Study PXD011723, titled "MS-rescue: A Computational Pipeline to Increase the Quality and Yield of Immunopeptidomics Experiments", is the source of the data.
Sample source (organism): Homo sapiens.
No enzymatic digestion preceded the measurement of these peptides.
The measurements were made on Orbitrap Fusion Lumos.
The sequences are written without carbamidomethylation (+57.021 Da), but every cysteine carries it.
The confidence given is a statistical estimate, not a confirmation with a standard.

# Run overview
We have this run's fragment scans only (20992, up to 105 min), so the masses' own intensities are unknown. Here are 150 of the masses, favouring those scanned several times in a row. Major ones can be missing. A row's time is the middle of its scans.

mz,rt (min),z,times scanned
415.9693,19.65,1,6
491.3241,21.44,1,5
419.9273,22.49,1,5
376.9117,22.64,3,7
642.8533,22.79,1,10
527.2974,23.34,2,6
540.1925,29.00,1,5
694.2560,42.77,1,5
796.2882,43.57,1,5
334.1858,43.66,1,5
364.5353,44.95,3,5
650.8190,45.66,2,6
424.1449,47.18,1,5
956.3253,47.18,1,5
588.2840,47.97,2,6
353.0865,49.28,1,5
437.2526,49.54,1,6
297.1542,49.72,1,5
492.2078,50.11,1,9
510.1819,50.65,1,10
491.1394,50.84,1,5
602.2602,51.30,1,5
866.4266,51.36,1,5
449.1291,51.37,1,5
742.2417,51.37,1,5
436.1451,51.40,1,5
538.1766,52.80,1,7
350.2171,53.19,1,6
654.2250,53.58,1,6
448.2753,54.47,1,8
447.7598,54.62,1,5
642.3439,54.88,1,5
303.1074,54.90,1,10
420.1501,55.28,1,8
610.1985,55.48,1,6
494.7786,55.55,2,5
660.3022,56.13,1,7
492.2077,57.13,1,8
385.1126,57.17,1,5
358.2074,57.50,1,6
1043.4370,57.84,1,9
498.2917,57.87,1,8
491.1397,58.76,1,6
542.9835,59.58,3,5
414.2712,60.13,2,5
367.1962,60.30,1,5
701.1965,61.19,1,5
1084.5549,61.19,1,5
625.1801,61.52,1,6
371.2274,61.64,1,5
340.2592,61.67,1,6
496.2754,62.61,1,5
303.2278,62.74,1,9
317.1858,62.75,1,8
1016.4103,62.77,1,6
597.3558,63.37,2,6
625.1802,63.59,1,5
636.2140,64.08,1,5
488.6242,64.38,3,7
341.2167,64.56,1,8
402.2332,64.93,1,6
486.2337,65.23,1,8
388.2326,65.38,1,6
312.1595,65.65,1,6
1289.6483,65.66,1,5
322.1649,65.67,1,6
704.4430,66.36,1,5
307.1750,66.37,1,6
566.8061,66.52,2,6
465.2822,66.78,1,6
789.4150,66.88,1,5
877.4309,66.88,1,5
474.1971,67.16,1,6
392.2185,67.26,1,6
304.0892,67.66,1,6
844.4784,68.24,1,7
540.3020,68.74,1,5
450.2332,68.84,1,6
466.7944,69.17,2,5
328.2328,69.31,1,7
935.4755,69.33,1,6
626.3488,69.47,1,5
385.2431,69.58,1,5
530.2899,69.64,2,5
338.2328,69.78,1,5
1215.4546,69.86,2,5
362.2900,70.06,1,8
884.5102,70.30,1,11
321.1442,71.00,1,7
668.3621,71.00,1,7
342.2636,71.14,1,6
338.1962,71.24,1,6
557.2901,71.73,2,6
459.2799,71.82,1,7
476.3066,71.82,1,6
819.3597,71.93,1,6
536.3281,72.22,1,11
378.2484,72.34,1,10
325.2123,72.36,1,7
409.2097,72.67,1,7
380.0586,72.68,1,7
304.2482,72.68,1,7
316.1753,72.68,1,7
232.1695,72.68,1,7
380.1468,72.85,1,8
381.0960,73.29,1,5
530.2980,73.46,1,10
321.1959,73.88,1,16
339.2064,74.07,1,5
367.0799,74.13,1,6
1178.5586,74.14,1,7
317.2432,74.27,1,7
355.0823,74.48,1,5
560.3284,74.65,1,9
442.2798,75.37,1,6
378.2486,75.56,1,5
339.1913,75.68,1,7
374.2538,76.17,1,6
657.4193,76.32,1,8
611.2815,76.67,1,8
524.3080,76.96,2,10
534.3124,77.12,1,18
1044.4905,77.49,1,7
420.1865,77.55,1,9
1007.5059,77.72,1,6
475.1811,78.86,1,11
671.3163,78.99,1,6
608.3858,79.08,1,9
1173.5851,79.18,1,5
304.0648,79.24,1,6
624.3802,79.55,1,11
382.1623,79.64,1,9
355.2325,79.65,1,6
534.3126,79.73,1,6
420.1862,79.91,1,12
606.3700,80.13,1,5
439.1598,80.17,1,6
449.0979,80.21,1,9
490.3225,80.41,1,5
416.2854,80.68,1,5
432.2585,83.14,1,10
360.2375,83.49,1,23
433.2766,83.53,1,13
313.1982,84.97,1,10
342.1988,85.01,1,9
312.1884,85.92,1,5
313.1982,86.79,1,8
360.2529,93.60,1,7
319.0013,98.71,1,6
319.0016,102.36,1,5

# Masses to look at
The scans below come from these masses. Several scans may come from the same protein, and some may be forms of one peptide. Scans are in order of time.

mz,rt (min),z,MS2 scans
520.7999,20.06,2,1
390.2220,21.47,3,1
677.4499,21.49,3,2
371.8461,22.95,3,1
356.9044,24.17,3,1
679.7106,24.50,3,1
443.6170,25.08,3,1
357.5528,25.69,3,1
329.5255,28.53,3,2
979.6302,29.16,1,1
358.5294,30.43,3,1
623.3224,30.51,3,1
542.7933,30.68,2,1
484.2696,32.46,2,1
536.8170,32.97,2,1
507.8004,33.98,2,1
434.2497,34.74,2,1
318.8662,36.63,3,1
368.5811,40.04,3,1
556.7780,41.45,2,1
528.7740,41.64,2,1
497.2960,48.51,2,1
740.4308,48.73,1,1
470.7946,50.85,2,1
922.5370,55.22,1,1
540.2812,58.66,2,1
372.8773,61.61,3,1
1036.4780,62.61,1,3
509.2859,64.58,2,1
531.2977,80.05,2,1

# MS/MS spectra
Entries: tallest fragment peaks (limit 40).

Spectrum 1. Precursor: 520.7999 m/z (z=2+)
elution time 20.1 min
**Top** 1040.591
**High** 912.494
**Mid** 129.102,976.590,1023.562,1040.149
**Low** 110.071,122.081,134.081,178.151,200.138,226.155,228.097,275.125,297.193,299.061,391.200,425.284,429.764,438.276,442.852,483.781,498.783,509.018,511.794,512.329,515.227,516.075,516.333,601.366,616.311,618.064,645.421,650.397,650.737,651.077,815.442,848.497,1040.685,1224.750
Fragment ions:
| m/z | ion |
|---|---|
| 391.200 | y(3) |
| 616.311 | y(5) |
| 815.442 | y(7) |
| 912.494 | y(8) |
| 226.155 | b(2) |
| 297.193 | b(3) |
| 425.284 | b(4) |
| 650.397 | b(6) |
| 438.276 | b(8)^2 |
| 848.497 | y(8)-64 |
| 429.764 | b(8)-17^2 |
| 511.794 | precursor-18^2 |
| 1040.591 | precursor |
Proposed peptides:
1. KPAKPQPKM(ox) (prob. 0.99)

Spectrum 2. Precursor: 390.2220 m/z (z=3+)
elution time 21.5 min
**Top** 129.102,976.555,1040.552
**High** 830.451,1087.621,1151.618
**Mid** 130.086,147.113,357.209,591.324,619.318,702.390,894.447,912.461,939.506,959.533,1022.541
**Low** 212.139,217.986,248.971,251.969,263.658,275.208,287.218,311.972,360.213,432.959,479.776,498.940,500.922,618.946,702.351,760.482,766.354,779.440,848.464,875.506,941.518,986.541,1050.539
Fragment ions:
| m/z | ion |
|---|---|
| 147.113 | y(1) |
| 275.208 | y(2) |
| 939.506 | y(7) |
| 1040.552 | y(8) |
| 894.447 | b(7) |
| 1022.541 | b(8) |
| 129.102 | y(1)-18 |
| 130.086 | y(1)-17 |
| 760.482 | y(6)-64 |
| 875.506 | y(7)-64 |
| 976.555 | y(8)-64 |
| 212.139 | b(2)-18 |
| 830.451 | b(7)-64 |
Proposed peptides:
1. KTDRFVM(ox)KK (prob. 0.99)

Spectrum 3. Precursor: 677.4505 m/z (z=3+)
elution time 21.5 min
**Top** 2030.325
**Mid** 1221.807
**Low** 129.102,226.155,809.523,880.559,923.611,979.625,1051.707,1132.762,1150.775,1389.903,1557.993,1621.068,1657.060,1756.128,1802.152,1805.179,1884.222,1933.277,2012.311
Fragment ions:
| m/z | ion |
|---|---|
| 809.523 | y(8) |
| 880.559 | y(9) |
| 979.625 | y(10) |
| 1805.179 | y(18) |
| 1933.277 | y(19) |
| 226.155 | b(2) |
| 923.611 | b(9) |
| 1051.707 | b(10) |
| 1150.775 | b(11) |
| 1221.807 | b(12) |
| 1389.903 | b(14) |
| 1557.993 | b(16) |
| 1657.060 | b(17) |
| 1756.128 | b(18) |
| 1884.222 | b(19) |
| 129.102 | y(1)-18 |
| 1132.762 | b(11)-18 |
| 2030.325 | precursor |
Proposed peptides:
1. PKGKKAKGKKVAPAPAVVKK (prob. 0.99)

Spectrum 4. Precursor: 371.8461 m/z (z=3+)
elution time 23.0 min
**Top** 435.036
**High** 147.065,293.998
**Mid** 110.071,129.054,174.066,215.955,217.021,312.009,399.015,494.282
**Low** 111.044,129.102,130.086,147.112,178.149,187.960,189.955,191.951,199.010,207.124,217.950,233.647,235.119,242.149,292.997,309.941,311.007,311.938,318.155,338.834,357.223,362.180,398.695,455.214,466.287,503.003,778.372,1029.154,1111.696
Fragment ions:
| m/z | ion |
|---|---|
| 494.282 | y(4) |
| 242.149 | y(2)-18 |
| 318.155 | b(3)-64 |
| 455.214 | b(4)-64 |
| 110.071 | Imm-H |
Proposed peptides:
1. M(ox)PHHTPHQL (prob. 0.55)

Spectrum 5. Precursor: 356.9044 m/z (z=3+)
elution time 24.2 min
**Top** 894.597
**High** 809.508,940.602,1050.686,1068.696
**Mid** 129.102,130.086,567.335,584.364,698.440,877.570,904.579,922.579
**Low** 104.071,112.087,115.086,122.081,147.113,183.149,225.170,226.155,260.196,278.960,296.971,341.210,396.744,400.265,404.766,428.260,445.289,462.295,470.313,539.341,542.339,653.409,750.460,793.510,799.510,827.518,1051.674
Fragment ions:
| m/z | ion |
|---|---|
| 147.113 | y(1) |
| 260.196 | y(2) |
| 799.510 | y(7) |
| 428.260 | b(4) |
| 584.364 | b(5) |
| 341.210 | b(6)^2 |
| 809.508 | b(7) |
| 129.102 | y(1)-18 |
| 130.086 | y(1)-17 |
| 567.335 | b(5)-17 |
| 396.744 | b(7)-17^2 |
| 904.579 | b(8)-18 |
| 400.265 | a(4) |
| 1068.696 | precursor |
| 226.155 | internal-PK |
| 112.087 | Imm-R-17 |
Proposed peptides:
1. RLSARPKLK (prob. 0.99)

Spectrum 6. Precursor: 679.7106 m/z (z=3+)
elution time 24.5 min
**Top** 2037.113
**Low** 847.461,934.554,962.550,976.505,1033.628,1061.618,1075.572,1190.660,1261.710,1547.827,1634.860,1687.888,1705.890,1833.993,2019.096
Fragment ions:
| m/z | ion |
|---|---|
| 847.461 | y(10) |
| 976.505 | y(11) |
| 1075.572 | y(12) |
| 962.550 | b(9) |
| 1061.618 | b(10) |
| 1190.660 | b(11) |
| 1547.827 | b(16) |
| 1634.860 | b(17) |
| 1705.890 | b(18) |
| 1833.993 | b(19) |
| 1687.888 | b(18)-18 |
| 934.554 | a(9) |
| 1033.628 | a(10) |
| 2037.113 | precursor |
Proposed peptides:
1. RIKPAATSHVEGSGGVSAKGK (prob. 0.90)

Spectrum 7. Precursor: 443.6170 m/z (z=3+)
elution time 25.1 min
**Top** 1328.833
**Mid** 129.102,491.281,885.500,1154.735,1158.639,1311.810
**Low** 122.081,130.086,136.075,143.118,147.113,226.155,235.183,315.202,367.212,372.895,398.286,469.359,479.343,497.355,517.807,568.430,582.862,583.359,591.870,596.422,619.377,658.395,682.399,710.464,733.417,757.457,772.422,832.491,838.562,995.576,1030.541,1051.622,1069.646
Fragment ions:
| m/z | ion |
|---|---|
| 147.113 | y(1) |
| 491.281 | y(5) |
| 619.377 | y(6) |
| 733.417 | y(7) |
| 367.212 | y(7)^2 |
| 832.491 | y(8) |
| 398.286 | b(3) |
| 497.355 | b(4) |
| 596.422 | b(5) |
| 710.464 | b(6) |
| 838.562 | b(7) |
| 1069.646 | b(10) |
| 591.870 | b(11)^2 |
| 129.102 | y(1)-18 |
| 130.086 | y(1)-17 |
| 1154.735 | y(11)-18 |
| 479.343 | b(4)-18 |
| 582.862 | b(11)-18^2 |
| 583.359 | b(11)-17^2 |
| 469.359 | a(4) |
| 568.430 | a(5) |
| 1328.833 | precursor |
Proposed peptides:
1. RIKVVNKGSSLK (prob. 0.99)

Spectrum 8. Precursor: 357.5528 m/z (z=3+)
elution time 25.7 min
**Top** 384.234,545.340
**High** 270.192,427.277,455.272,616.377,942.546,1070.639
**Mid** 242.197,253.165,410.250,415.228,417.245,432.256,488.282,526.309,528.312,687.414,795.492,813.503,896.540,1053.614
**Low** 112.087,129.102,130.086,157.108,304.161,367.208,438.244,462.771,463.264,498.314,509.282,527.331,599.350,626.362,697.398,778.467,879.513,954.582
Fragment ions:
| m/z | ion |
|---|---|
| 432.256 | y(3) |
| 545.340 | y(4) |
| 616.377 | y(5) |
| 687.414 | y(6) |
| 270.192 | b(2) |
| 384.234 | b(3) |
| 455.272 | b(4) |
| 526.309 | b(5) |
| 795.492 | b(7) |
| 462.771 | b(8)^2 |
| 129.102 | y(1)-18 |
| 130.086 | y(1)-17 |
| 415.228 | y(3)-17 |
| 527.331 | y(4)-18 |
| 528.312 | y(4)-17 |
| 599.350 | y(5)-17 |
| 253.165 | b(2)-17 |
| 367.208 | b(3)-17 |
| 438.244 | b(4)-17 |
| 509.282 | b(5)-17 |
| 778.467 | b(7)-17 |
| 242.197 | a(2) |
| 427.277 | a(4) |
| 498.314 | a(5) |
| 1070.639 | precursor |
| 112.087 | Imm-R-17 |
Proposed peptides:
1. RLNAALREK (prob. 0.99)

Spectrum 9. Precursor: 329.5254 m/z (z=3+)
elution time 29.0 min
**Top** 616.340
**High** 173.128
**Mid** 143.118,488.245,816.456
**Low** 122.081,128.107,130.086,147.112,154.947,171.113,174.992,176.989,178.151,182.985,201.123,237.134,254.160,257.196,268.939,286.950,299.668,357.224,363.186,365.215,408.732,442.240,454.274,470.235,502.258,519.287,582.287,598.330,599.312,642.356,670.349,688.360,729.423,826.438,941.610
Fragment ions:
| m/z | ion |
|---|---|
| 147.112 | y(1) |
| 363.186 | y(3) |
| 519.287 | y(4) |
| 616.340 | y(5) |
| 729.423 | y(6) |
| 365.215 | y(6)^2 |
| 816.456 | y(7) |
| 408.732 | y(7)^2 |
| 171.113 | b(2) |
| 130.086 | y(1)-17 |
| 502.258 | y(4)-17 |
| 598.330 | y(5)-18 |
| 599.312 | y(5)-17 |
| 299.668 | y(5)-18^2 |
| 143.118 | a(2) |
| 173.128 | internal-SL-28 |
| 201.123 | internal-SL |
| 254.160 | internal-PR |
| 454.274 | internal-SLPR |
| 470.235 | internal-PRSE |
Proposed peptides:
1. AVSLPRSEK (prob. 0.99)

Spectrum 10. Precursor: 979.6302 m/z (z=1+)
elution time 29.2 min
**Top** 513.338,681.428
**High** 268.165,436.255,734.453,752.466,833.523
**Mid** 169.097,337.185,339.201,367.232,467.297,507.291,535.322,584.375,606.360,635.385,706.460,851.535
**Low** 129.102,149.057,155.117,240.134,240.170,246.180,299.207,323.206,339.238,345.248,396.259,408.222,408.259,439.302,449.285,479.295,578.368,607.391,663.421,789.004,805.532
Fragment ions:
| m/z | ion |
|---|---|
| 246.180 | y(2) |
| 345.248 | y(3) |
| 513.338 | y(5) |
| 584.375 | y(6) |
| 681.428 | y(7) |
| 752.466 | y(8) |
| 851.535 | y(9) |
| 299.207 | b(3) |
| 396.259 | b(4) |
| 467.297 | b(5) |
| 635.385 | b(7) |
| 734.453 | b(8) |
| 833.523 | b(9) |
| 129.102 | y(1)-18 |
| 449.285 | b(5)-18 |
| 439.302 | a(5) |
| 607.391 | a(7) |
| 706.460 | a(8) |
| 805.532 | a(9) |
| 169.097 | internal-AP |
| 240.134 | internal-APA |
| 268.165 | internal-VAP |
| 337.185 | internal-APAP |
| 339.201 | internal-VAPA |
| 367.232 | internal-PAVV |
| 436.255 | internal-PAPAV |
| 535.322 | internal-PAPAVV |
Proposed peptides:
1. KVAPAPAVVK (prob. 0.99)

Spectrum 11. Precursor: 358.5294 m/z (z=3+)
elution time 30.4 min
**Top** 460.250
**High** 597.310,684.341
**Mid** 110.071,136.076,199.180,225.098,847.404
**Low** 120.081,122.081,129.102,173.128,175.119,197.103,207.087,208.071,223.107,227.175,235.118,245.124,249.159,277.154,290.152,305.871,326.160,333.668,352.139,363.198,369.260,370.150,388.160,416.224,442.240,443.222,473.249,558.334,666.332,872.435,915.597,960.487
Fragment ions:
| m/z | ion |
|---|---|
| 175.119 | y(1) |
| 363.198 | y(3) |
| 460.250 | y(4) |
| 597.310 | y(5) |
| 684.341 | y(6) |
| 847.404 | y(7) |
| 960.487 | y(8) |
| 227.175 | b(2) |
| 245.124 | y(2)-17 |
| 442.240 | y(4)-18 |
| 443.222 | y(4)-17 |
| 290.152 | y(5)-18^2 |
| 666.332 | y(6)-18 |
| 333.668 | y(6)-18^2 |
| 199.180 | a(2) |
| 197.103 | internal-SH-28 |
| 207.087 | internal-SH-18 |
| 225.098 | internal-SH |
| 235.118 | internal-HP |
| 249.159 | internal-LY-28 |
| 277.154 | internal-LY |
| 370.150 | internal-YSH-18 |
| 388.160 | internal-YSH |
| 110.071 | Imm-H |
| 136.076 | Imm-Y |
Proposed peptides:
1. LLYSHPTSR (prob. 0.99)

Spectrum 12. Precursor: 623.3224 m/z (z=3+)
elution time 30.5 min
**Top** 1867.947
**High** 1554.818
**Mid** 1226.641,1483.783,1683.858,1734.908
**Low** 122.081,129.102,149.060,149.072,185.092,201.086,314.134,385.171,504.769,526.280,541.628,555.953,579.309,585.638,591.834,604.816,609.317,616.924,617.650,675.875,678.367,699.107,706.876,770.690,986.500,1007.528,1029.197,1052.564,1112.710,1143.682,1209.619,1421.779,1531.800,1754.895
Fragment ions:
| m/z | ion |
|---|---|
| 678.367 | y(12)^2 |
| 706.876 | y(13)^2 |
| 1483.783 | y(14) |
| 1554.818 | y(15) |
| 1683.858 | y(16) |
| 1754.895 | y(17) |
| 585.638 | y(17)^3 |
| 185.092 | b(2) |
| 314.134 | b(3) |
| 385.171 | b(4) |
| 1734.908 | b(17) |
| 617.650 | precursor-17^3 |
| 1867.947 | precursor |
| 201.086 | internal-AE |
Proposed peptides:
1. (ac)-AAEAAGGKYRSTVSKSKD (prob. 0.90)

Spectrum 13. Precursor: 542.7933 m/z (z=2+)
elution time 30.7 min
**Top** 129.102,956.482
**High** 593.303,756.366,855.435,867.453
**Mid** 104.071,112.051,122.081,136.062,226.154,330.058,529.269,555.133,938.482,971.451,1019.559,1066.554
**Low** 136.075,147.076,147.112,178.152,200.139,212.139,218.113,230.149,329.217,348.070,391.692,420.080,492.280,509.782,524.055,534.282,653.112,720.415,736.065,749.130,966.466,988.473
Fragment ions:
| m/z | ion |
|---|---|
| 593.303 | y(5) |
| 756.366 | y(6) |
| 855.435 | y(7) |
| 956.482 | y(8) |
| 230.149 | b(2) |
| 329.217 | b(3) |
| 492.280 | b(4) |
| 212.139 | b(2)-18 |
| 534.282 | precursor-17^2 |
| 136.075 | Imm-Y |
Proposed peptides:
1. KTVYPASYR (prob. 0.99)

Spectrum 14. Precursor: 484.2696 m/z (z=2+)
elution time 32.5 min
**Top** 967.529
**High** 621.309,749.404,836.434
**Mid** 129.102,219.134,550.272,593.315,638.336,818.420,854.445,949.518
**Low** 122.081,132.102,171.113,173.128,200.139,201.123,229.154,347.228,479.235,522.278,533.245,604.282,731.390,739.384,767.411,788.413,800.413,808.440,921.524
Fragment ions:
| m/z | ion |
|---|---|
| 132.102 | y(1) |
| 219.134 | y(2) |
| 347.228 | y(3) |
| 479.235 | b(4) |
| 550.272 | b(5) |
| 621.309 | b(6) |
| 749.404 | b(7) |
| 836.434 | b(8) |
| 201.123 | y(2)-18 |
| 533.245 | b(5)-17 |
| 604.282 | b(6)-17 |
| 731.390 | b(7)-18 |
| 818.420 | b(8)-18 |
| 522.278 | a(5) |
| 593.315 | a(6) |
| 808.440 | a(8) |
| 967.529 | precursor |
| 200.139 | internal-AK |
Proposed peptides:
1. (pyro)-QPRNAAKSL (prob. 0.99)

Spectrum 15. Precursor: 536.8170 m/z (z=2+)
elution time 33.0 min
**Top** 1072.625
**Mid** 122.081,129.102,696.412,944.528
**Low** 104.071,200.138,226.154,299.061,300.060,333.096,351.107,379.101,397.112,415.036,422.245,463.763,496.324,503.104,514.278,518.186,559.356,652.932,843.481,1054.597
Fragment ions:
| m/z | ion |
|---|---|
| 559.356 | y(5) |
| 696.412 | y(6) |
| 843.481 | y(7) |
| 422.245 | y(7)^2 |
| 944.528 | y(8) |
| 514.278 | b(4) |
| 463.763 | y(8)-18^2 |
| 1072.625 | precursor |
Proposed peptides:
1. KTFHGLLTR (prob. 0.99)

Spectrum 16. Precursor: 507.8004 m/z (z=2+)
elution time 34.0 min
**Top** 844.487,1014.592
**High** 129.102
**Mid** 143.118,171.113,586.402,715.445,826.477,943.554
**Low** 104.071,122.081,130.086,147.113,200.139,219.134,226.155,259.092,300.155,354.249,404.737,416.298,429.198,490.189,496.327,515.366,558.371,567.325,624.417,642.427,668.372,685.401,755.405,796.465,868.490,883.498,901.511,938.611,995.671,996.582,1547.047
Fragment ions:
| m/z | ion |
|---|---|
| 147.113 | y(1) |
| 416.298 | y(3) |
| 515.366 | y(4) |
| 586.402 | y(5) |
| 715.445 | y(6) |
| 844.487 | y(7) |
| 943.554 | y(8) |
| 171.113 | b(2) |
| 300.155 | b(3) |
| 429.198 | b(4) |
| 755.405 | b(7) |
| 868.490 | b(8) |
| 129.102 | y(1)-18 |
| 130.086 | y(1)-17 |
| 826.477 | y(7)-18 |
| 143.118 | a(2) |
| 1014.592 | precursor |
| 259.092 | internal-EE |
Proposed peptides:
1. AVEEAVRLK (prob. 0.99)

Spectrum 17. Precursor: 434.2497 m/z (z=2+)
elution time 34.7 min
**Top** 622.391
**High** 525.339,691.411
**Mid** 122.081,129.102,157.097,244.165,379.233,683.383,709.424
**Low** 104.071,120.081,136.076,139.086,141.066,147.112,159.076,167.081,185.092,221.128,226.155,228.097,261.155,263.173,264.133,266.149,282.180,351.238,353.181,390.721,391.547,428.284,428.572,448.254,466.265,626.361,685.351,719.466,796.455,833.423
Fragment ions:
| m/z | ion |
|---|---|
| 147.112 | y(1) |
| 244.165 | y(2) |
| 428.284 | y(4) |
| 525.339 | y(5) |
| 263.173 | y(5)^2 |
| 622.391 | y(6) |
| 709.424 | y(7) |
| 796.455 | y(8) |
| 159.076 | b(2) |
| 129.102 | y(1)-18 |
| 226.155 | y(2)-18 |
| 691.411 | y(7)-18 |
| 141.066 | b(2)-18 |
| 228.097 | b(3)-18 |
| 157.097 | internal-SP-28 |
| 167.081 | internal-SP-18 |
| 185.092 | internal-SP |
| 266.149 | internal-PPA |
| 282.180 | internal-PAI |
| 353.181 | internal-SPPA |
| 379.233 | internal-PPAI |
Proposed peptides:
1. ASSPPAIPK (prob. 0.99)

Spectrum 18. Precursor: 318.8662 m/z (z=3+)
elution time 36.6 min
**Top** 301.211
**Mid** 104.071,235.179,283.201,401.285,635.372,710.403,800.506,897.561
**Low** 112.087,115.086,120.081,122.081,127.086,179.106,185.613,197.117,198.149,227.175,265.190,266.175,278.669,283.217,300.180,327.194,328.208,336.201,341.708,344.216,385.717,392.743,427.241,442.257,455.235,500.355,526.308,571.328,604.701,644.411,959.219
Fragment ions:
| m/z | ion |
|---|---|
| 401.285 | y(3) |
| 500.355 | y(4) |
| 644.411 | y(6) |
| 800.506 | y(7) |
| 897.561 | y(8) |
| 455.235 | b(5) |
| 710.403 | b(7) |
| 227.175 | y(2)-18 |
| 127.086 | a(2) |
| 427.241 | a(5) |
| 112.087 | Imm-R-17 |
Proposed peptides:
1. GPRGSVRLL (prob. 0.99)

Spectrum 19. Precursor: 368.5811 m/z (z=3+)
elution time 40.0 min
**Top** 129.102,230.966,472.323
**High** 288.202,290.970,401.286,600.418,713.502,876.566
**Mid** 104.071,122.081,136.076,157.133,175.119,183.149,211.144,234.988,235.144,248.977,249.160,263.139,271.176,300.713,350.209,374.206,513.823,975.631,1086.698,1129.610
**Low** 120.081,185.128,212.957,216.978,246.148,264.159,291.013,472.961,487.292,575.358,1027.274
Fragment ions:
| m/z | ion |
|---|---|
| 175.119 | y(1) |
| 288.202 | y(2) |
| 401.286 | y(3) |
| 472.323 | y(4) |
| 600.418 | y(5) |
| 300.713 | y(5)^2 |
| 713.502 | y(6) |
| 876.566 | y(7) |
| 975.631 | y(8) |
| 271.176 | y(2)-17 |
| 211.144 | b(2)-17 |
| 374.206 | b(3)-17 |
| 487.292 | b(4)-17 |
| 157.133 | internal-AI-28 |
| 185.128 | internal-AI |
| 235.144 | internal-VY-28 |
| 263.139 | internal-VY |
| 136.076 | Imm-Y |
Proposed peptides:
1. KVYLKAILR (prob. 0.99)

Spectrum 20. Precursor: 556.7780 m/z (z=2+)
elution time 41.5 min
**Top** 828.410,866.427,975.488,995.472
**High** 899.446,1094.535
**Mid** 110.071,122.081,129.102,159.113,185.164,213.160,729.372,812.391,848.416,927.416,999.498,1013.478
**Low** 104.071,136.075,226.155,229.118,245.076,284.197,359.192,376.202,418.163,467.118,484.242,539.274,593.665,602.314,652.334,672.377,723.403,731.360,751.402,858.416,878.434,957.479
Fragment ions:
| m/z | ion |
|---|---|
| 878.434 | y(7) |
| 975.488 | y(8) |
| 652.334 | b(5) |
| 751.402 | b(6) |
| 376.202 | b(6)^2 |
| 866.427 | b(7) |
| 995.472 | b(8) |
| 229.118 | y(2)-18 |
| 957.479 | y(8)-18 |
| 848.416 | b(7)-18 |
| 723.403 | a(6) |
| 245.076 | internal-DE |
| 729.372 | internal-PRFNVD |
| 110.071 | Imm-H |
Proposed peptides:
1. HPRFNVDEV (prob. 0.99)

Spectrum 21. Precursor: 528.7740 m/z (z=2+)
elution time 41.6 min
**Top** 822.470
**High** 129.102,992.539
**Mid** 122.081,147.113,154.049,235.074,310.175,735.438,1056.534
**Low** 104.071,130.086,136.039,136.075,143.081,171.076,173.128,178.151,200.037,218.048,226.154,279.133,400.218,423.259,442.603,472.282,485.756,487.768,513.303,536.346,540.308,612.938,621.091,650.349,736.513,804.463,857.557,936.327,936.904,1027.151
Fragment ions:
| m/z | ion |
|---|---|
| 147.113 | y(1) |
| 310.175 | y(2) |
| 423.259 | y(3) |
| 536.346 | y(4) |
| 735.438 | y(6) |
| 822.470 | y(7) |
| 235.074 | b(2) |
| 129.102 | y(1)-18 |
| 130.086 | y(1)-17 |
| 804.463 | y(7)-18 |
| 171.076 | b(2)-64 |
| 1056.534 | precursor |
| 400.218 | internal-SAQL |
| 136.075 | Imm-Y |
Proposed peptides:
1. SM(ox)SAQLLYK (prob. 0.99)

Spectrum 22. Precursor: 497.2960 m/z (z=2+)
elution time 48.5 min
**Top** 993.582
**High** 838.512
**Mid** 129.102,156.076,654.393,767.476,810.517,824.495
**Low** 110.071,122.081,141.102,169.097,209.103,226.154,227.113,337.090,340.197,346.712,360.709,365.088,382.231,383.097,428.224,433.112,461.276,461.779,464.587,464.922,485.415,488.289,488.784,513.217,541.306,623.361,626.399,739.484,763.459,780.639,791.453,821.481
Fragment ions:
| m/z | ion |
|---|---|
| 156.076 | y(1) |
| 227.113 | y(2) |
| 340.197 | y(3) |
| 428.224 | b(4) |
| 541.306 | b(5) |
| 654.393 | b(6) |
| 767.476 | b(7) |
| 838.512 | b(8) |
| 209.103 | y(2)-18 |
| 821.481 | b(8)-17 |
| 626.399 | a(6) |
| 739.484 | a(7) |
| 810.517 | a(8) |
| 488.289 | precursor-18^2 |
| 488.784 | precursor-17^2 |
| 993.582 | precursor |
| 110.071 | Imm-H |
Proposed peptides:
1. RVGDLILAH (prob. 0.98)

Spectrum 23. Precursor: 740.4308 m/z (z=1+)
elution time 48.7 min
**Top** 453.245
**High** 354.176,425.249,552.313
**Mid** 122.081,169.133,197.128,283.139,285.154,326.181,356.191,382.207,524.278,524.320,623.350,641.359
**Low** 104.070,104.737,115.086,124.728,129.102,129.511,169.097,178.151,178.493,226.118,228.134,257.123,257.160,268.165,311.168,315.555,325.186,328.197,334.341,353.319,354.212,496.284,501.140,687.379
Fragment ions:
| m/z | ion |
|---|---|
| 641.359 | y(8) |
| 197.128 | b(2) |
| 268.165 | b(3) |
| 325.186 | b(4) |
| 382.207 | b(5) |
| 453.245 | b(6) |
| 552.313 | b(7) |
| 623.350 | b(8) |
| 169.133 | a(2) |
| 354.212 | a(5) |
| 425.249 | a(6) |
| 524.320 | a(7) |
| 226.118 | internal-PAG |
| 228.134 | internal-GAV |
| 257.123 | internal-AGGA |
| 283.139 | internal-PAGG |
| 285.154 | internal-GGAV |
| 354.176 | internal-PAGGA |
Proposed peptides:
1. VPAGGAVAV (prob. 0.99)

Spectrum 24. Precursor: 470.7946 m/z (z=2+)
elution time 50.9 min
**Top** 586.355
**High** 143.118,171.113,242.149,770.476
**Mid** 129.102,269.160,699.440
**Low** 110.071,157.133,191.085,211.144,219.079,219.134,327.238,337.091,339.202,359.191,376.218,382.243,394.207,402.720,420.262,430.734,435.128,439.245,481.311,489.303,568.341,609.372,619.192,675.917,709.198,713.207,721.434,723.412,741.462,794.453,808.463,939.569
Fragment ions:
| m/z | ion |
|---|---|
| 376.218 | y(3) |
| 489.303 | y(4) |
| 586.355 | y(5) |
| 699.440 | y(6) |
| 770.476 | y(7) |
| 171.113 | b(2) |
| 242.149 | b(3) |
| 129.102 | y(1)-18 |
| 359.191 | y(3)-17 |
| 568.341 | y(5)-18 |
| 143.118 | a(2) |
| 211.144 | internal-LP |
| 339.202 | internal-PLQ |
Proposed peptides:
1. AVALPLQTK (prob. 0.99)
Likely interfering peptide: M(ox)ANGAVIHL (2+), giving b(2) 219.079, y(2) 269.160, y(3) 382.243, y(4) 481.311, y(6) 609.372, y(7) 723.412, y(8) 794.453

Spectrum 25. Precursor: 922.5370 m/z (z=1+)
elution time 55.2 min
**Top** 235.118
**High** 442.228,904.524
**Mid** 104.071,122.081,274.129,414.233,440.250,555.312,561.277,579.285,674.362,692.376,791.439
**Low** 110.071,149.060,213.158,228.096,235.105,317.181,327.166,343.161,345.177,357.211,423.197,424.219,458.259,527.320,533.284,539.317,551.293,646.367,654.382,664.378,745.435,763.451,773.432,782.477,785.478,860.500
Fragment ions:
| m/z | ion |
|---|---|
| 785.478 | y(8) |
| 235.118 | b(2) |
| 423.197 | b(4) |
| 579.285 | b(6) |
| 692.376 | b(7) |
| 791.439 | b(8) |
| 213.158 | y(2)-18 |
| 561.277 | b(6)-18 |
| 674.362 | b(7)-18 |
| 773.432 | b(8)-18 |
| 551.293 | a(6) |
| 664.378 | a(7) |
| 904.524 | precursor-18 |
| 343.161 | internal-PTSG |
| 345.177 | internal-TSGV |
| 357.211 | internal-SGVI |
| 442.228 | internal-PTSGV |
| 555.312 | internal-PTSGVI |
| 110.071 | Imm-H |
Proposed peptides:
1. HPTSGVIVL (prob. 0.99)

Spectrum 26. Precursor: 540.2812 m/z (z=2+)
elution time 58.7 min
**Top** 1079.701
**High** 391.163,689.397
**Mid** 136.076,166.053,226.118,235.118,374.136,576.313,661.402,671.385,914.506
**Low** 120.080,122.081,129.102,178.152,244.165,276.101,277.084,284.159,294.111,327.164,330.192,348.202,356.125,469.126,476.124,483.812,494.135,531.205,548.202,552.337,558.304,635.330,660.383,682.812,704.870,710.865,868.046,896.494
Fragment ions:
| m/z | ion |
|---|---|
| 166.053 | y(1) |
| 294.111 | y(2) |
| 391.163 | y(3) |
| 235.118 | b(2) |
| 348.202 | b(3) |
| 576.313 | b(5) |
| 689.397 | b(6) |
| 914.506 | b(8) |
| 276.101 | y(2)-18 |
| 277.084 | y(2)-17 |
| 327.164 | y(3)-64 |
| 374.136 | y(3)-17 |
| 330.192 | b(3)-18 |
| 558.304 | b(5)-18 |
| 671.385 | b(6)-18 |
| 896.494 | b(8)-18 |
| 661.402 | a(6) |
| 226.118 | internal-PQ |
| 552.337 | internal-PILDI |
Proposed peptides:
1. HPILDIPQM(ox) (prob. 0.99)

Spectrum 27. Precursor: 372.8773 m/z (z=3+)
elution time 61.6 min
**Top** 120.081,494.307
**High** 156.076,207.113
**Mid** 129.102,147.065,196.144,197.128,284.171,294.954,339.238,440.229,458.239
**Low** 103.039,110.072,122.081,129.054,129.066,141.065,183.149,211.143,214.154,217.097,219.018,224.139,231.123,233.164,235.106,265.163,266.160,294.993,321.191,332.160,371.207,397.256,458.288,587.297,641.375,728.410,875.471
Fragment ions:
| m/z | ion |
|---|---|
| 156.076 | y(1) |
| 284.171 | y(2) |
| 397.256 | y(3) |
| 494.307 | y(4) |
| 641.375 | y(5) |
| 321.191 | y(5)^2 |
| 728.410 | y(6) |
| 875.471 | y(7) |
| 266.160 | y(2)-18 |
| 224.139 | b(2)-18 |
| 371.207 | b(3)-18 |
| 458.239 | b(4)-18 |
| 214.154 | a(2) |
| 183.149 | internal-PI-28 |
| 207.113 | internal-FS-28 |
| 211.143 | internal-PI |
| 217.097 | internal-FS-18 |
| 235.106 | internal-FS |
| 332.160 | internal-SFP |
| 339.238 | internal-PIK |
| 110.072 | Imm-H |
| 120.081 | Imm-F |
Proposed peptides:
1. QLFSFPIKH (prob. 0.99)

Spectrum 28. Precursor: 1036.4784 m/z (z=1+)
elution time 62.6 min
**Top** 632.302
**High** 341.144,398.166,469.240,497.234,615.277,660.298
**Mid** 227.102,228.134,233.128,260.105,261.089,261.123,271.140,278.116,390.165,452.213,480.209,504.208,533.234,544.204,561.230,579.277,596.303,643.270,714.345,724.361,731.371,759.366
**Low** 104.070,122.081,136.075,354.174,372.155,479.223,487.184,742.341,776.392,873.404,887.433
Fragment ions:
| m/z | ion |
|---|---|
| 278.116 | y(2) |
| 873.404 | y(8) |
| 261.123 | b(2) |
| 390.165 | b(3) |
| 504.208 | b(4) |
| 561.230 | b(5) |
| 660.298 | b(6) |
| 759.366 | b(7) |
| 260.105 | y(2)-18 |
| 487.184 | b(4)-17 |
| 544.204 | b(5)-17 |
| 643.270 | b(6)-17 |
| 742.341 | b(7)-17 |
| 233.128 | a(2) |
| 533.234 | a(5) |
| 632.302 | a(6) |
| 731.371 | a(7) |
| 271.140 | internal-NGV |
| 341.144 | internal-PEN |
| 398.166 | internal-PENG |
| 497.234 | internal-PENGV |
| 596.303 | internal-PENGVV |
| 136.075 | Imm-Y |
Proposed peptides:
1. YPENGVVQM (prob. 0.99)

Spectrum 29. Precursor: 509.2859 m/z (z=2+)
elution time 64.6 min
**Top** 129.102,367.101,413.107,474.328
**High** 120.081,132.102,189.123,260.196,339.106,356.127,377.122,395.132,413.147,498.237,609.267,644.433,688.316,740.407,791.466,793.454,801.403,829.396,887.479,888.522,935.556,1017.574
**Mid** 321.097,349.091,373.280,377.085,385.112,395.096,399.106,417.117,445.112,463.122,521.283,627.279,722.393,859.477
Fragment ions:
| m/z | ion |
|---|---|
| 132.102 | y(1) |
| 260.196 | y(2) |
| 373.280 | y(3) |
| 474.328 | y(4) |
| 644.433 | y(6) |
| 791.466 | y(7) |
| 888.522 | y(8) |
| 356.127 | b(3)-18 |
| 413.147 | b(4)-18 |
| 627.279 | b(6)-18 |
Proposed peptides:
1. EPM(ox)GITLKL (prob. 0.99)

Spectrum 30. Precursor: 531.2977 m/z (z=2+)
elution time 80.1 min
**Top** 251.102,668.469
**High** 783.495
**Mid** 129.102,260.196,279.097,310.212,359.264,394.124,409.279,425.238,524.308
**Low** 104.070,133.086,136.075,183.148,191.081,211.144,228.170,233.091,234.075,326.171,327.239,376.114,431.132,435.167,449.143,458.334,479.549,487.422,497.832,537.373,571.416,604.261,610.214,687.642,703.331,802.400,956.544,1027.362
Fragment ions:
| m/z | ion |
|---|---|
| 260.196 | y(2) |
| 359.264 | y(3) |
| 458.334 | y(4) |
| 571.416 | y(5) |
| 668.469 | y(6) |
| 783.495 | y(7) |
| 279.097 | b(2) |
| 394.124 | b(3) |
| 604.261 | b(5) |
| 703.331 | b(6) |
| 802.400 | b(7) |
| 376.114 | b(3)-18 |
| 251.102 | a(2) |
| 183.148 | internal-PL-28 |
| 211.144 | internal-PL |
| 228.170 | internal-VK |
| 310.212 | internal-PLV |
| 326.171 | internal-DPL |
| 327.239 | internal-VVK |
| 409.279 | internal-PLVV |
| 425.238 | internal-DPLV |
| 537.373 | internal-PLVVK |
| 136.075 | Imm-Y |
Proposed peptides:
1. DYDPLVVKL (prob. 0.99)

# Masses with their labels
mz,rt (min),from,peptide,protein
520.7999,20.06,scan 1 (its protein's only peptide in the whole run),KPAKPQPKM(ox),YTHDF1 (rests on one peptide)
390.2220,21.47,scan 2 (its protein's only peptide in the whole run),KTDRFVM(ox)KK,TFRC (rests on one peptide)
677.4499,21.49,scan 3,PKGKKAKGKKVAPAPAVVKK,RPL7A
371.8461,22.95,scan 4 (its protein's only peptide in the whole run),M(ox)PHHTPHQL (uncertain),"CCNK, if the peptide is right (rests on one peptide)"
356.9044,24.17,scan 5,RLSARPKLK,GSTP1
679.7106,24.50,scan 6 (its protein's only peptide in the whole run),RIKPAATSHVEGSGGVSAKGK,ZNF512 (rests on one peptide)
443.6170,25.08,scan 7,RIKVVNKGSSLK,C2CD4C
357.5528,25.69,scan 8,RLNAALREK,HMMR
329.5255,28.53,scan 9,AVSLPRSEK,SGSM3
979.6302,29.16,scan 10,KVAPAPAVVK,RPL7A
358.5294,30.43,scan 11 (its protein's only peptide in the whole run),LLYSHPTSR,NEU3 (rests on one peptide)
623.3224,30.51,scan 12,(ac)-AAEAAGGKYRSTVSKSKD,EXOC4
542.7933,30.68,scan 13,KTVYPASYR,CDT1
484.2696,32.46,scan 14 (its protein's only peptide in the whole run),(pyro)-QPRNAAKSL,SPATS2 (rests on one peptide)
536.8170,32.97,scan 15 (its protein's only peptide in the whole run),KTFHGLLTR,TBC1D10C (rests on one peptide)
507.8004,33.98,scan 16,AVEEAVRLK,ETFB
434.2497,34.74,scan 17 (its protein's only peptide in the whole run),ASSPPAIPK,ZNF592 (rests on one peptide)
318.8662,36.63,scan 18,GPRGSVRLL,C2CD4C
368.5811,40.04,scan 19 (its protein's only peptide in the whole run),KVYLKAILR,FBXW2 (rests on one peptide)
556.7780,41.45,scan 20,HPRFNVDEV,CDT1
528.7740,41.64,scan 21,SM(ox)SAQLLYK,ANKFY1
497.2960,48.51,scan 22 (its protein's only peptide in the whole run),RVGDLILAH,GLE1 (rests on one peptide)
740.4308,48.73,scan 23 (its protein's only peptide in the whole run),VPAGGAVAV,RPLP2 (rests on one peptide)
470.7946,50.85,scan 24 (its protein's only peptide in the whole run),AVALPLQTK,PLRG1 (rests on one peptide)
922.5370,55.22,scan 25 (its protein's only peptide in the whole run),HPTSGVIVL,FAT1 (rests on one peptide)
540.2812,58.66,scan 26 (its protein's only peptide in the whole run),HPILDIPQM(ox),RALGAPA1 (rests on one peptide)
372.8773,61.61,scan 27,QLFSFPIKH,CNOT1
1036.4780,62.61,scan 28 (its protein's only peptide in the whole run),YPENGVVQM,UHRF1 (rests on one peptide)
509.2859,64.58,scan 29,EPM(ox)GITLKL,MPP1
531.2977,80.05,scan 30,DYDPLVVKL,EXOC4

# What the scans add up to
- Scans 3 and 10: 2 peptides of Large ribosomal subunit protein eL8 (RPL7A, P62424). These scans cover residues 2-21 of its 266 residues.
- Scans 7 and 18: 2 peptides of C2 calcium-dependent domain-containing protein 4C (C2CD4C, Q8TF44). These scans cover residues 304-312 and 391-402 of its 421 residues.
- Scans 12 and 30: 2 peptides of Exocyst complex component 4 (EXOC4, Q96A65). These scans cover residues 2-19 and 809-817 of its 974 residues.
- Scans 13 and 20: 2 peptides of DNA replication factor Cdt1 (CDT1, Q9H211). These scans cover residues 240-248 and 332-340 of its 546 residues.